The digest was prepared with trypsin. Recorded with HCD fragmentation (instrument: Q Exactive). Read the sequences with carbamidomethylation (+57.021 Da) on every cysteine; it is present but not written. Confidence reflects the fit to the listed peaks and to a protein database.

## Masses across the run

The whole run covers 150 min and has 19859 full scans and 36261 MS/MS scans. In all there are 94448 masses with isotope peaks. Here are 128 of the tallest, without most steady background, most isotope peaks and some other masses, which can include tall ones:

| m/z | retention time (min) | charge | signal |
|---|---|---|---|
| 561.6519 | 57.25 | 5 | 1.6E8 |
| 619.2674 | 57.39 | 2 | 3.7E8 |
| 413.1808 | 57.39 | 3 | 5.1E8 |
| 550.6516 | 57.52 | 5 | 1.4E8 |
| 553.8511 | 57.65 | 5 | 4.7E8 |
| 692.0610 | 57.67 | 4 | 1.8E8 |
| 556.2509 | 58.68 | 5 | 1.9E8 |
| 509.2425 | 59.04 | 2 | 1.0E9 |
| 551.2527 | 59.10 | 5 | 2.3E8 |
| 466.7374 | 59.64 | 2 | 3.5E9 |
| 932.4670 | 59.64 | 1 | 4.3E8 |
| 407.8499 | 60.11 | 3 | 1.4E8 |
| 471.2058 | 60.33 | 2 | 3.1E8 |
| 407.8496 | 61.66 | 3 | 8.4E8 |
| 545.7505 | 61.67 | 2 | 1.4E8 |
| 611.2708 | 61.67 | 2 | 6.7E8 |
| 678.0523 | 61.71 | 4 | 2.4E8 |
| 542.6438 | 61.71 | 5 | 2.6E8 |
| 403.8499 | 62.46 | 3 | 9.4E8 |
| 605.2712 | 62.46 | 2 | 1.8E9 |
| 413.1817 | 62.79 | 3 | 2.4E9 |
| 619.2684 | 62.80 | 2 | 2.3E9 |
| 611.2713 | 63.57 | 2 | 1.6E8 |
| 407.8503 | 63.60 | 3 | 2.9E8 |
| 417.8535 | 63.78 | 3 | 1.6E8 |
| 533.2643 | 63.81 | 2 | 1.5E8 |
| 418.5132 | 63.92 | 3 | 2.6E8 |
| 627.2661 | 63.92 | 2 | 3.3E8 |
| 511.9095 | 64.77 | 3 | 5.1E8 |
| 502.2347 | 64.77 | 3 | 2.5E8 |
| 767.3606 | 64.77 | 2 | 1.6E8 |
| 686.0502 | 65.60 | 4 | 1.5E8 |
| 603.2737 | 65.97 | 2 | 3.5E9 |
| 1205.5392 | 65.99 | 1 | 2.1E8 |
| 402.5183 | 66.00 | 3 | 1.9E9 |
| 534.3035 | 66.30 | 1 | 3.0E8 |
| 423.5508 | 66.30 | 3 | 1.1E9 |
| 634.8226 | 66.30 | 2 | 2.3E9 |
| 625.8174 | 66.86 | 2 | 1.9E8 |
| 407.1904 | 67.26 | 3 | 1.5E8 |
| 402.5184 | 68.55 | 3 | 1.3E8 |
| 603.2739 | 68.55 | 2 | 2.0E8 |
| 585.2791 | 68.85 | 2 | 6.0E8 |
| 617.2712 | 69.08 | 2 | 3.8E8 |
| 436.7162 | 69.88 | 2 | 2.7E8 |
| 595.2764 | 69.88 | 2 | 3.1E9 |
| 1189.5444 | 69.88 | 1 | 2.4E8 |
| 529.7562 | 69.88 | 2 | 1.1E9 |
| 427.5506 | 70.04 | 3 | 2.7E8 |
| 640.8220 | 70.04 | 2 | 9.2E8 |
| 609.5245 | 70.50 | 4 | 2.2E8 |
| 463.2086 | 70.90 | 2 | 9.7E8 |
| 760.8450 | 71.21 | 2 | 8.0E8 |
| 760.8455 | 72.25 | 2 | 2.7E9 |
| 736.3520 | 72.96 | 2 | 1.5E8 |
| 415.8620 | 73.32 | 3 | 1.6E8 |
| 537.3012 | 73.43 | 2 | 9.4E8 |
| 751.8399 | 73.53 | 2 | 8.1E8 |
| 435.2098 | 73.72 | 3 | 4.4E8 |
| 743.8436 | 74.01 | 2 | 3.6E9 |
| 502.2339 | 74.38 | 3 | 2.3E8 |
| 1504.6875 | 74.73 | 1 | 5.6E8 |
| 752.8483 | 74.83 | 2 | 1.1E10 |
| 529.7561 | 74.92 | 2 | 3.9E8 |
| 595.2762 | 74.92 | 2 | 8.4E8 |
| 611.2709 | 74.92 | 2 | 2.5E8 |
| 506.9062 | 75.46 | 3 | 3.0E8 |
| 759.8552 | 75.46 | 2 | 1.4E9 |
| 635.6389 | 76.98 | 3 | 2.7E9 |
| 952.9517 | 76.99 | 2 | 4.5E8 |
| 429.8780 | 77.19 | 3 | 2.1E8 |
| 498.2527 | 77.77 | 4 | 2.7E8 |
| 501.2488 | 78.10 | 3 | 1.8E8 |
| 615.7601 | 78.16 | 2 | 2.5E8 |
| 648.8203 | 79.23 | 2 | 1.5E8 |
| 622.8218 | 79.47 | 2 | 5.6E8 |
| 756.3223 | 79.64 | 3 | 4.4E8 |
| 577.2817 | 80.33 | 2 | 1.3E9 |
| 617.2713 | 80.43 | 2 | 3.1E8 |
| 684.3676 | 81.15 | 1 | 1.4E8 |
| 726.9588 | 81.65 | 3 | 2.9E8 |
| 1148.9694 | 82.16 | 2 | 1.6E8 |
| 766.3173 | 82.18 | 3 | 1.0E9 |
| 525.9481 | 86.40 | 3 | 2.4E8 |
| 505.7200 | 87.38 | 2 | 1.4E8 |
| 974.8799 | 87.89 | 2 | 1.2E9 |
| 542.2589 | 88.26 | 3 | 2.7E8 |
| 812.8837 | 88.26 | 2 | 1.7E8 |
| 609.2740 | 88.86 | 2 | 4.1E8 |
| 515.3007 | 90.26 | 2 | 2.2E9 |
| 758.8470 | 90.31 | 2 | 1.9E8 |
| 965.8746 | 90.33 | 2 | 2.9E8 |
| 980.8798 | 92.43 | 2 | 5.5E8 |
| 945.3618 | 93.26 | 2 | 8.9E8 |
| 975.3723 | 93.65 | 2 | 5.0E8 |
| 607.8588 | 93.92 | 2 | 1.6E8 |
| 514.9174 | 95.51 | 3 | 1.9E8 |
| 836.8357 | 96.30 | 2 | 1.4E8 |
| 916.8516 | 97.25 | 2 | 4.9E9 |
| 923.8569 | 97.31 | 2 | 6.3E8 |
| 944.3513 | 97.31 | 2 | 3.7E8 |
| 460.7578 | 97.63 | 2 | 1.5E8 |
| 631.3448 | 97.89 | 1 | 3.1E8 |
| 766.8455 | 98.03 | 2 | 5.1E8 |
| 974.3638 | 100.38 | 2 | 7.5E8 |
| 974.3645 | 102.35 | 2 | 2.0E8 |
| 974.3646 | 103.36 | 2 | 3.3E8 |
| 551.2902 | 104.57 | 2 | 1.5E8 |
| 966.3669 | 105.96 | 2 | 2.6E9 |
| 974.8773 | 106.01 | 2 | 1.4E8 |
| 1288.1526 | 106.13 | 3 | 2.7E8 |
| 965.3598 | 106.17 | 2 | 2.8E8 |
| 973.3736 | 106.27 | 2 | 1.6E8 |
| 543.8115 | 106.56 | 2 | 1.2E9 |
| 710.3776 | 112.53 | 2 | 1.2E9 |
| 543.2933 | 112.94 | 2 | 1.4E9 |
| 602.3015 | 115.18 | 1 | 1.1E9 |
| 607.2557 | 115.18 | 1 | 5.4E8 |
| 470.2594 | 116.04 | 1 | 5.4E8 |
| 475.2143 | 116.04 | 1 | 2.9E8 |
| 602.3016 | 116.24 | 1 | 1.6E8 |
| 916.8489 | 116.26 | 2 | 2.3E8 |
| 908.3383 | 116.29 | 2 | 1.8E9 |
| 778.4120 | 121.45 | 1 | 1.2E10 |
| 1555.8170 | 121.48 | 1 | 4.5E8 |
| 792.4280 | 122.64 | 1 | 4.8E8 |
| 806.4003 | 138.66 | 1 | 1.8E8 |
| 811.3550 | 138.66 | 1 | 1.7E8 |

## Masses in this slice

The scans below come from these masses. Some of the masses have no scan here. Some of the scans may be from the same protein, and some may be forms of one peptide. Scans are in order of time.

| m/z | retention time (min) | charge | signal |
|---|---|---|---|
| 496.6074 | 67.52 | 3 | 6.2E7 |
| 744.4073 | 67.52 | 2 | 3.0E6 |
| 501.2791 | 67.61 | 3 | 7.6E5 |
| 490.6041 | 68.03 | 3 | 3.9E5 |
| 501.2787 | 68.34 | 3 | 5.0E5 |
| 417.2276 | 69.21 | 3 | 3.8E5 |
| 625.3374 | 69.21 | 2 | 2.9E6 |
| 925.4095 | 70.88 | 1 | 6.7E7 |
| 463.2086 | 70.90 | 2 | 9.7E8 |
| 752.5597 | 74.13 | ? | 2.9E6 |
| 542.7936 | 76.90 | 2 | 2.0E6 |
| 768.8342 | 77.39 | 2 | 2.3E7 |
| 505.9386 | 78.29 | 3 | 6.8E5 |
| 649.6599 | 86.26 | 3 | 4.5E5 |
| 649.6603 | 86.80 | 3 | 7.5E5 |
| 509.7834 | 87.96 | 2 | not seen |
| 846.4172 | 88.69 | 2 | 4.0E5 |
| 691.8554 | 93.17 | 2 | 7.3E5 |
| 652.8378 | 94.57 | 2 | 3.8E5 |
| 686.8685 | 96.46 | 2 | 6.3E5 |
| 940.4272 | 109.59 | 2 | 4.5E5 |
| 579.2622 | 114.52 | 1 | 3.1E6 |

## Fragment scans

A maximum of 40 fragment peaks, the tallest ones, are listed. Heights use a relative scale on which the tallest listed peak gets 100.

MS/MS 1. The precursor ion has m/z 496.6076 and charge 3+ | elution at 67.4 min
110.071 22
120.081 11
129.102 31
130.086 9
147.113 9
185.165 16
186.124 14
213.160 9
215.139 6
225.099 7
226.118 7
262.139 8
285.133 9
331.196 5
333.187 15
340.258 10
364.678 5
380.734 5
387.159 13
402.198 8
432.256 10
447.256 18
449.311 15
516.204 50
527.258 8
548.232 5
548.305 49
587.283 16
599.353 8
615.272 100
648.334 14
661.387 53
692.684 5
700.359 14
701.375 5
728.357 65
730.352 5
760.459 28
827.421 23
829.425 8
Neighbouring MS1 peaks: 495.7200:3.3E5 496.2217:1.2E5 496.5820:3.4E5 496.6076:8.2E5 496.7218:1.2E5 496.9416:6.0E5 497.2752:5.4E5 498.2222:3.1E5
Likeliest peptide: RDDEVIVLTGKDK
Assignment confidence: 0.99
Peak assignments:
y1 +K: 147.11
y2 +D: 262.14
y4 +GK: 447.26
y5 +T: 548.31
y6 +L: 661.39
y6²⁺: 331.20
y7 +V: 760.46
y7²⁺: 380.73
b3 +RDD: 387.16
b4 +E: 516.20
b5 +V: 615.27
b6 +I: 728.36
b6²⁺: 364.68
b7 +V: 827.42
y1-H2O: 129.10
y1-NH3: 130.09
a6: 700.36
internal VI-CO: 185.17
internal GK: 186.12
internal VI: 213.16
internal LT: 215.14
internal TGKD: 402.20

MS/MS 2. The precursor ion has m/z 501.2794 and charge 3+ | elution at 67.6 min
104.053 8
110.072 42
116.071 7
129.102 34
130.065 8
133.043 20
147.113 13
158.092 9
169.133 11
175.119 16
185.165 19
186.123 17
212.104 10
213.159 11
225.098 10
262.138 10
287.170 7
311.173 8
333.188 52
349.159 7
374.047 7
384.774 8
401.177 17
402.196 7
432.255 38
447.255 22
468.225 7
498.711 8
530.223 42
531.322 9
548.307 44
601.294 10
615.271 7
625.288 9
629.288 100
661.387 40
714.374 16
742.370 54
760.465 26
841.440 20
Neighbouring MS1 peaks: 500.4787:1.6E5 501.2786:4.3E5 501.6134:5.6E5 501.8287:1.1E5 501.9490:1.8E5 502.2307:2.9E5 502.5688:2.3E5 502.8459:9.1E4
Likeliest peptide: RDD(+14.02)EVIVLTGKDK
Assignment confidence: 0.30
Could also be: RD(+14.02)DEVIVLTGKDK (confidence 0.30); R(+14.02)DDEVIVLTGKDK (confidence 0.25)
Peak assignments (best match):
y1 +K: 147.11
y2 +D: 262.14
y4 +GK: 447.26
y5 +T: 548.31
y6 +L: 661.39
b3 +RDD(+14.02): 401.18
b4 +E: 530.22
b5 +V: 629.29
b6 +I: 742.37
b7 +V: 841.44
y1-H2O: 129.10
a5: 601.29
a6: 714.37
internal VI-CO: 185.17
internal GK: 186.12
internal VI: 213.16
internal TGK: 287.17
internal TGKD: 402.20

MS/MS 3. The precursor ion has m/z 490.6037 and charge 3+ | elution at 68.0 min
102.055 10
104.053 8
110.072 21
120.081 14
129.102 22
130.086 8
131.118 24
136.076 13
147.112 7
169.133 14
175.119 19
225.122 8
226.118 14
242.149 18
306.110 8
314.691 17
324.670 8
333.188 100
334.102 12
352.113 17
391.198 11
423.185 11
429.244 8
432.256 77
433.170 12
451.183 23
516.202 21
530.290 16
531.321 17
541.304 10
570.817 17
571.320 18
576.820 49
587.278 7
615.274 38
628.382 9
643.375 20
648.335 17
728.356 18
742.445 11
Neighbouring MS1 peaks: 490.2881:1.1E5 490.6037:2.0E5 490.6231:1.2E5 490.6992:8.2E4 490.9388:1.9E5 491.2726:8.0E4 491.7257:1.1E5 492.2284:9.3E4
Compared with scan 1, this peptide measures about 18.01 Da lighter. Shared peaks include scan 1's b4, b5, b6 and y1. Shifted by that mass: that scan's y4 to 429.24, y5 to 530.29, y6 to 643.38, y7 to 742.45.
Likeliest peptide: RDDEVIVLTGKD(-18.01)K
Assignment confidence: 0.90
Peak assignments:
y1 +K: 147.11
y4 +GKD(-18.01): 429.24
y5 +T: 530.29
y6 +L: 643.38
y7 +V: 742.45
b4: 516.20
b5 +V: 615.27
b6 +I: 728.36
y1-H2O: 129.10
y1-NH3: 130.09
y2-H2O: 226.12
a5: 587.28
Imm-E: 102.06

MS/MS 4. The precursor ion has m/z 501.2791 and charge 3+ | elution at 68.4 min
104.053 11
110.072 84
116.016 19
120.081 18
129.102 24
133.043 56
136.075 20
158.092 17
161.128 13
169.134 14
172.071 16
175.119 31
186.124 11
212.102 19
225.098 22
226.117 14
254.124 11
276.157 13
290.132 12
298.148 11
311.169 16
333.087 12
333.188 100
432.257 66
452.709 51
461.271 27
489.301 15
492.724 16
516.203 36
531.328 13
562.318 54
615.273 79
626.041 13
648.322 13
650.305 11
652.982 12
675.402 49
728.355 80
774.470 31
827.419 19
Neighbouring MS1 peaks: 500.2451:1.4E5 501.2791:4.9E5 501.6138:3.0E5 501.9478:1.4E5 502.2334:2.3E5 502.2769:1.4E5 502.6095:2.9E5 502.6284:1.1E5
Likeliest peptide: none found

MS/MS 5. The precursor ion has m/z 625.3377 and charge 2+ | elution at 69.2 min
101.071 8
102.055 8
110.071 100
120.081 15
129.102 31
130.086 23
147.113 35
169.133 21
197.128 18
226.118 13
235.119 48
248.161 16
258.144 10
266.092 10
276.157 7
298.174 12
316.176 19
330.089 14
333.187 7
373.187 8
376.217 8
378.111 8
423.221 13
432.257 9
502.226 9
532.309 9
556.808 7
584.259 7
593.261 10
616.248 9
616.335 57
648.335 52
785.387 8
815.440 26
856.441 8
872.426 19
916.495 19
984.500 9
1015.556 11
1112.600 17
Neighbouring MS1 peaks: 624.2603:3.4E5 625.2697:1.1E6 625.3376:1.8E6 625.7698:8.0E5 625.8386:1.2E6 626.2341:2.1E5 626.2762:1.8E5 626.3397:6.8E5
Likeliest peptide: HPVTPWGVQTK
Assignment confidence: 0.99
Peak assignments:
y1 +K: 147.11
y2 +T: 248.16
y3 +Q: 376.22
y5 +GV: 532.31
y7 +PW: 815.44
y8 +T: 916.50
y9 +V: 1015.56
y10 +P: 1112.60
y10²⁺: 556.81
b2 +HP: 235.12
y1-H2O: 129.10
y1-NH3: 130.09
y5-NH3²⁺: 258.14
b3-H2O: 316.18
b8-H2O: 856.44
b9-H2O: 984.50
p-H2O²⁺: 616.34
internal PV-CO: 169.13
internal PV: 197.13
internal PVT: 298.17
Imm-Q: 101.07
Imm-H: 110.07

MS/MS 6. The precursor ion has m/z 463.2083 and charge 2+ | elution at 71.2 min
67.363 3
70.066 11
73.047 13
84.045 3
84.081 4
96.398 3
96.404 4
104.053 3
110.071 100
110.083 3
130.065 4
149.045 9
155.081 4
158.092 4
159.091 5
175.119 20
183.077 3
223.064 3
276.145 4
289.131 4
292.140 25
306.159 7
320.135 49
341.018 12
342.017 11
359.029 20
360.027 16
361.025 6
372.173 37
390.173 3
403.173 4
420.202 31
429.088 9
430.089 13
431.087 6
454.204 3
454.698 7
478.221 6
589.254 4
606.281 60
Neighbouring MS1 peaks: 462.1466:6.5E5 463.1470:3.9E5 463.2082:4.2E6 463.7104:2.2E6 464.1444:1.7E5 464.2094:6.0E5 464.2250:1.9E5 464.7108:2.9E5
Likeliest peptide: (-17.03)-QAHWNMR
Assignment confidence: 0.99
Peak assignments:
y1 +R: 175.12
y2 +M: 306.16
y3 +N: 420.20
y4 +W: 606.28
y5²⁺ +H: 372.17
b2 +(-17.03)-QA: 183.08
b3 +H: 320.14
y1-NH3: 158.09
y2-NH3: 289.13
y3-NH3: 403.17
y4-NH3: 589.25
a1: 84.05
a2: 155.08
a3: 292.14
p-H2O²⁺: 454.20
p-NH3²⁺: 454.70
Imm-M: 104.05
Imm-H: 110.07
Imm-W: 159.09

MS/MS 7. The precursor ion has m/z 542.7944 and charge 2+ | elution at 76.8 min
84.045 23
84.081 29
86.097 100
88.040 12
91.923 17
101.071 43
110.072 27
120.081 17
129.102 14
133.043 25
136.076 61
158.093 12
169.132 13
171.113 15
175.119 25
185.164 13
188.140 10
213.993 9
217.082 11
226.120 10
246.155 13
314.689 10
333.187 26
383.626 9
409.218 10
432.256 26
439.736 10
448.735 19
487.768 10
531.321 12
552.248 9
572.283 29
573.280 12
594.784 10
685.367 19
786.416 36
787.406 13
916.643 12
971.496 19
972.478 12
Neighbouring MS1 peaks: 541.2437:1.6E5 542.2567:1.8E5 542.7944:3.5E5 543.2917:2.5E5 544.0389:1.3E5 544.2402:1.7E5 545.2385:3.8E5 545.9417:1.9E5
Likeliest peptide: LGQTIYYAR
Assignment confidence: 0.99
Peak assignments:
y1 +R: 175.12
y2 +A: 246.16
y3 +Y: 409.22
y4 +Y: 572.28
y5 +I: 685.37
y6 +T: 786.42
y8 +GQ: 971.50
b2 +LG: 171.11
y1-NH3: 158.09
y7-H2O²⁺: 448.74
Imm-Q-NH3: 84.05
Imm-L/I: 86.10
Imm-Q: 101.07
Imm-Y: 136.08

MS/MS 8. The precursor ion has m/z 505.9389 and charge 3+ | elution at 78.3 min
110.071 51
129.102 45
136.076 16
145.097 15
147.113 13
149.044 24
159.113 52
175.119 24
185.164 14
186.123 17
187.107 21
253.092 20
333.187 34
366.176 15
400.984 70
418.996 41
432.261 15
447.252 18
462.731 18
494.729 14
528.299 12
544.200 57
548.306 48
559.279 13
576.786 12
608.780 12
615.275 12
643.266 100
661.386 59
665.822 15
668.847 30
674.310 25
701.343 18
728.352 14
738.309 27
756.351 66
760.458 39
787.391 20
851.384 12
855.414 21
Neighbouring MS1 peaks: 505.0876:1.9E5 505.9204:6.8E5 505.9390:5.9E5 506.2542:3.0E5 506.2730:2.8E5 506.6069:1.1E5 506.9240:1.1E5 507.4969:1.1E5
Compared with scan 1, the neutral mass is about 27.99 Da heavier. Recurring here: that scan's y1, y4, y5, y6 and y7. Moved by the same mass: that scan's b4 to 544.20, b5 to 643.27, b6 to 756.35, b7 to 855.41.
Likeliest peptide: (+27.99)-RDDEVIVLTGKDK
Assignment confidence: 0.60
Peak assignments:
y1 +K: 147.11
y4 +GKD: 447.25
y5 +T: 548.31
y6 +L: 661.39
y7 +V: 760.46
b4: 544.20
b5 +V: 643.27
b6 +I: 756.35
b7 +V: 855.41
y1-H2O: 129.10
y3-NH3²⁺: 187.11
a5: 615.28
a6: 728.35

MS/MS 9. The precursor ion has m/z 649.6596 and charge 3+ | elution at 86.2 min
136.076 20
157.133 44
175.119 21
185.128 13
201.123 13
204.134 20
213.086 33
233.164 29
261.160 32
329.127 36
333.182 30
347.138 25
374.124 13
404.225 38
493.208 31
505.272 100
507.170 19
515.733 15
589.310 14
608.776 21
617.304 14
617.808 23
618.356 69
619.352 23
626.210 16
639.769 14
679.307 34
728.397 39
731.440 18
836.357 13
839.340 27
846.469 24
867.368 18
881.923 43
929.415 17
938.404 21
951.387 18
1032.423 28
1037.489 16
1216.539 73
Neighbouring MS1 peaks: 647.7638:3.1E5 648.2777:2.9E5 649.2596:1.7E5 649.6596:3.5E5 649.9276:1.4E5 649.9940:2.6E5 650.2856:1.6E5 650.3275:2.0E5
Likeliest peptide: AIGEAKDEDTADILTAASR
Assignment confidence: 0.99
Peak assignments:
y1 +R: 175.12
y3 +AS: 333.18
y4 +A: 404.23
y5 +T: 505.27
y6 +L: 618.36
y7 +I: 731.44
y8 +D: 846.47
y17²⁺: 881.92
b2 +AI: 185.13
b9: 929.42
b10²⁺ +T: 515.73
b12 +AD: 1216.54
b12²⁺: 608.78
a2: 157.13

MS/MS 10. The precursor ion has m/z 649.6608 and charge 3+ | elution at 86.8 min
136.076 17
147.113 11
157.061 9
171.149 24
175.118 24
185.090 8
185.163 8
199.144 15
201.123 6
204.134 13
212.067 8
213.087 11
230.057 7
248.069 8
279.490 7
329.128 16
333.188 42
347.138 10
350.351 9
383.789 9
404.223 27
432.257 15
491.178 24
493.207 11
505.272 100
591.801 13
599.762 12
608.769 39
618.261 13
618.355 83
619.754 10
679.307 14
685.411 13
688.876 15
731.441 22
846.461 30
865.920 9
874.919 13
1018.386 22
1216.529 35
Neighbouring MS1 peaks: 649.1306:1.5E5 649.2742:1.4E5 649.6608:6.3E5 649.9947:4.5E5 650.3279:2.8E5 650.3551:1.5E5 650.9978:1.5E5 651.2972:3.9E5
The same precursor as scan 9. Shared peaks include scan 9's b12²⁺, y1, y3, y4, y5, y6, y7 and y8.
Likeliest peptide: AIGEAKDEDTADILTAASR
Assignment confidence: 0.90
Peak assignments:
y1 +R: 175.12
y3 +AS: 333.19
y4 +A: 404.22
y5 +T: 505.27
y6 +L: 618.36
y7 +I: 731.44
y8 +D: 846.46
b12: 1216.53
b12²⁺: 608.77
b12-H2O²⁺: 599.76

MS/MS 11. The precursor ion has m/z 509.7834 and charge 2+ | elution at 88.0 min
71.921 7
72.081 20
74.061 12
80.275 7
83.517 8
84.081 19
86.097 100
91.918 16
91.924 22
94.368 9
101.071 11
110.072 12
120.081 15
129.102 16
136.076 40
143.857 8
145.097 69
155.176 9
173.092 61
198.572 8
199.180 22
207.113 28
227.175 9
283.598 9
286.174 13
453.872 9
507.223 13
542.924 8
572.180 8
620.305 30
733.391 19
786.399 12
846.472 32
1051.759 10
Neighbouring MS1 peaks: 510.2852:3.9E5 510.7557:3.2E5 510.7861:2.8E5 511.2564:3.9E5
Likeliest peptide: TALLEALCK
Assignment confidence: 0.90
Peak assignments:
y5: 620.31
y6 +L: 733.39
y7 +L: 846.47
b2 +TA: 173.09
b3 +L: 286.17
y1-H2O: 129.10
a1: 74.06
a2: 145.10
internal LL-CO: 199.18
internal LL: 227.18
Imm-K-NH3: 84.08
Imm-L/I: 86.10

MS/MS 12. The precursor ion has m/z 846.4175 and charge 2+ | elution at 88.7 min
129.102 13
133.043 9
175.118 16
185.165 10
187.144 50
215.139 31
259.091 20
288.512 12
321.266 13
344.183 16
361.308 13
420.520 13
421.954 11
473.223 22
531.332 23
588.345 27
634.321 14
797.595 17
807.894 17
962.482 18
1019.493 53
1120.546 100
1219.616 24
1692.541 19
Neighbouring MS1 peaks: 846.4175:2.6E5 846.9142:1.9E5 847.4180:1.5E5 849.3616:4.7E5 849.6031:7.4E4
Likeliest peptide: TLEEVTGDQMGVSGLR
Assignment confidence: 0.99
Peak assignments:
y1 +R: 175.12
y5: 531.33
y6 +G: 588.35
y9 +DQM: 962.48
y10 +G: 1019.49
y11 +T: 1120.55
y12 +V: 1219.62
b2 +TL: 215.14
b3 +E: 344.18
b4 +E: 473.22
a2: 187.14
internal EE: 259.09

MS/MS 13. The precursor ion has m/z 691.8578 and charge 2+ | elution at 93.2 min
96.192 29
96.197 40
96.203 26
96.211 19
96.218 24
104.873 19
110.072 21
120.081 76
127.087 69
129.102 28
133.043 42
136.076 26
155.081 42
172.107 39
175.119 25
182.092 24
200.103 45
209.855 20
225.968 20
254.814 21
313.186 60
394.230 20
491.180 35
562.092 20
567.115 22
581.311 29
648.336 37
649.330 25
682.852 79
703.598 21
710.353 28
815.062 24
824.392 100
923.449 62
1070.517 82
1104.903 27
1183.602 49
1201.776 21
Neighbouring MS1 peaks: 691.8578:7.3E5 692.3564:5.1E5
Likeliest peptide: QALFVNEGFTTR
Assignment confidence: 0.99
Peak assignments:
y1 +R: 175.12
y5: 581.31
y6 +E: 710.35
y7 +N: 824.39
y8 +V: 923.45
y9 +F: 1070.52
y10 +L: 1183.60
b2 +QA: 200.10
b3 +L: 313.19
b2-H2O: 182.09
a2: 172.11
p-H2O²⁺: 682.85
Imm-F: 120.08

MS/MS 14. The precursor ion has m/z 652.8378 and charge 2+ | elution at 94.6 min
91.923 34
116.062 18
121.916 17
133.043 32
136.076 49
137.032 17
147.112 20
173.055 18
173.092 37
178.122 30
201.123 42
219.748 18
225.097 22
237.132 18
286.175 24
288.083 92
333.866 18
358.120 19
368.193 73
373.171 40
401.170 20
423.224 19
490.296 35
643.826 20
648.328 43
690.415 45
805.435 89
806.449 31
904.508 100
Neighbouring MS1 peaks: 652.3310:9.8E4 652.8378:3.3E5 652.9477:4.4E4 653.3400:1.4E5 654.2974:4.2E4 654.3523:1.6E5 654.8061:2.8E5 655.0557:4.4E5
Likeliest peptide: GDDIVDTVTLTR
Assignment confidence: 0.99
Peak assignments:
y4: 490.30
y6 +TV: 690.42
y7 +D: 805.44
y8 +V: 904.51
b2 +GD: 173.06
b3 +D: 288.08
b4 +I: 401.17
a4: 373.17
p-H2O²⁺: 643.83
internal TV: 201.12

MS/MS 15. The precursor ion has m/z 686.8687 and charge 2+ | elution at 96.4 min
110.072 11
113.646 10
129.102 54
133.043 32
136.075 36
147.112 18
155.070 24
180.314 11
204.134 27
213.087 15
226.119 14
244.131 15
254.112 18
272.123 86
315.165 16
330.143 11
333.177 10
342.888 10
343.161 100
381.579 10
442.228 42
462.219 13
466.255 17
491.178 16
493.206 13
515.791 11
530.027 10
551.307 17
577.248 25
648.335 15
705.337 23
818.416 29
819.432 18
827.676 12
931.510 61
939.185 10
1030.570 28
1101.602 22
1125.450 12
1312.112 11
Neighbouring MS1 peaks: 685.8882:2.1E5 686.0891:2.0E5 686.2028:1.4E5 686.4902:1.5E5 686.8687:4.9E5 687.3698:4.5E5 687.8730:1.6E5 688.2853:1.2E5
Likeliest peptide: (+27.99)-GSVAVLIKDEEGK
Assignment confidence: 0.85
Peak assignments:
y1 +K: 147.11
y2 +G: 204.13
y3 +E: 333.18
y4 +E: 462.22
y5 +D: 577.25
y6 +K: 705.34
y7 +I: 818.42
y8 +L: 931.51
y8²⁺: 466.26
y9 +V: 1030.57
y9²⁺: 515.79
y10 +A: 1101.60
y10²⁺: 551.31
b3 +(+27.99)-GSV: 272.12
b4 +A: 343.16
b5 +V: 442.23
y1-H2O: 129.10
y3-H2O: 315.17
b3-H2O: 254.11
a3: 244.13

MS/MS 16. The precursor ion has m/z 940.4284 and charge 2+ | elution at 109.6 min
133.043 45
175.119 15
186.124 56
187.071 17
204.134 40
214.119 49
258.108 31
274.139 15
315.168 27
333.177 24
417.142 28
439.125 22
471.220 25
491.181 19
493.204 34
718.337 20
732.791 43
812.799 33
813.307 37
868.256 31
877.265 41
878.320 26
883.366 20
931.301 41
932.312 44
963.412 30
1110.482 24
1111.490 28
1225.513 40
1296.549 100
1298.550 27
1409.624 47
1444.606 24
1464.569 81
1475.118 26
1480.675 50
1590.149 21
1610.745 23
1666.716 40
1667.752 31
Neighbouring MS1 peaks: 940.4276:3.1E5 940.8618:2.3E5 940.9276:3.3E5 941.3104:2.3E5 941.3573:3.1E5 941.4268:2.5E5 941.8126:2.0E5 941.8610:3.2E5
Likeliest peptide: NVGQ(+0.98)AIADFNMIEEGDR
Assignment confidence: 0.85
Peak assignments:
y1 +R: 175.12
y6: 718.34
y8 +NM: 963.41
y9 +F: 1110.48
y10 +D: 1225.51
y11 +A: 1296.55
y12 +I: 1409.62
y13 +A: 1480.68
y15 +GQ(+0.98): 1666.72
b2 +NV: 214.12
b5 +GQ(+0.98)A: 471.22
a2: 186.12
internal GQ(+0.98)A: 258.11
y9 13C: 1111.49

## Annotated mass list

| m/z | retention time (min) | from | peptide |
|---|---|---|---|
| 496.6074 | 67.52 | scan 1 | RDDEVIVLTGKDK |
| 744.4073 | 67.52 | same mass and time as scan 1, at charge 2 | RDDEVIVLTGKDK |
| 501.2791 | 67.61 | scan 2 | RDD(+14.02)EVIVLTGKDK (site uncertain) |
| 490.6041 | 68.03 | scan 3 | RDDEVIVLTGKD(-18.01)K |
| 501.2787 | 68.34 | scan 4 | unassigned |
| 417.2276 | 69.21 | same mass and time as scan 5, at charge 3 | HPVTPWGVQTK |
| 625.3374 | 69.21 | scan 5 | HPVTPWGVQTK |
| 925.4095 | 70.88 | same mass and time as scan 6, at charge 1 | (-17.03)-QAHWNMR |
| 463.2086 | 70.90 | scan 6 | (-17.03)-QAHWNMR |
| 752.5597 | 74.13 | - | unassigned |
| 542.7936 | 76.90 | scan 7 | LGQTIYYAR |
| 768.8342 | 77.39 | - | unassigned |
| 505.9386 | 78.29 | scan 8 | (+27.99)-RDDEVIVLTGKDK (uncertain) |
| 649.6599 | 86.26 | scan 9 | AIGEAKDEDTADILTAASR |
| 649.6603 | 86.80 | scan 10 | AIGEAKDEDTADILTAASR |
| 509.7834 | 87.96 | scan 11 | TALLEALCK |
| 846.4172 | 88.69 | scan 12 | TLEEVTGDQMGVSGLR |
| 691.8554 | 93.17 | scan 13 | QALFVNEGFTTR |
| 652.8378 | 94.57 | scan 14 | GDDIVDTVTLTR |
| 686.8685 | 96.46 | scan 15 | (+27.99)-GSVAVLIKDEEGK |
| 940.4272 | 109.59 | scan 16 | NVGQ(+0.98)AIADFNMIEEGDR |
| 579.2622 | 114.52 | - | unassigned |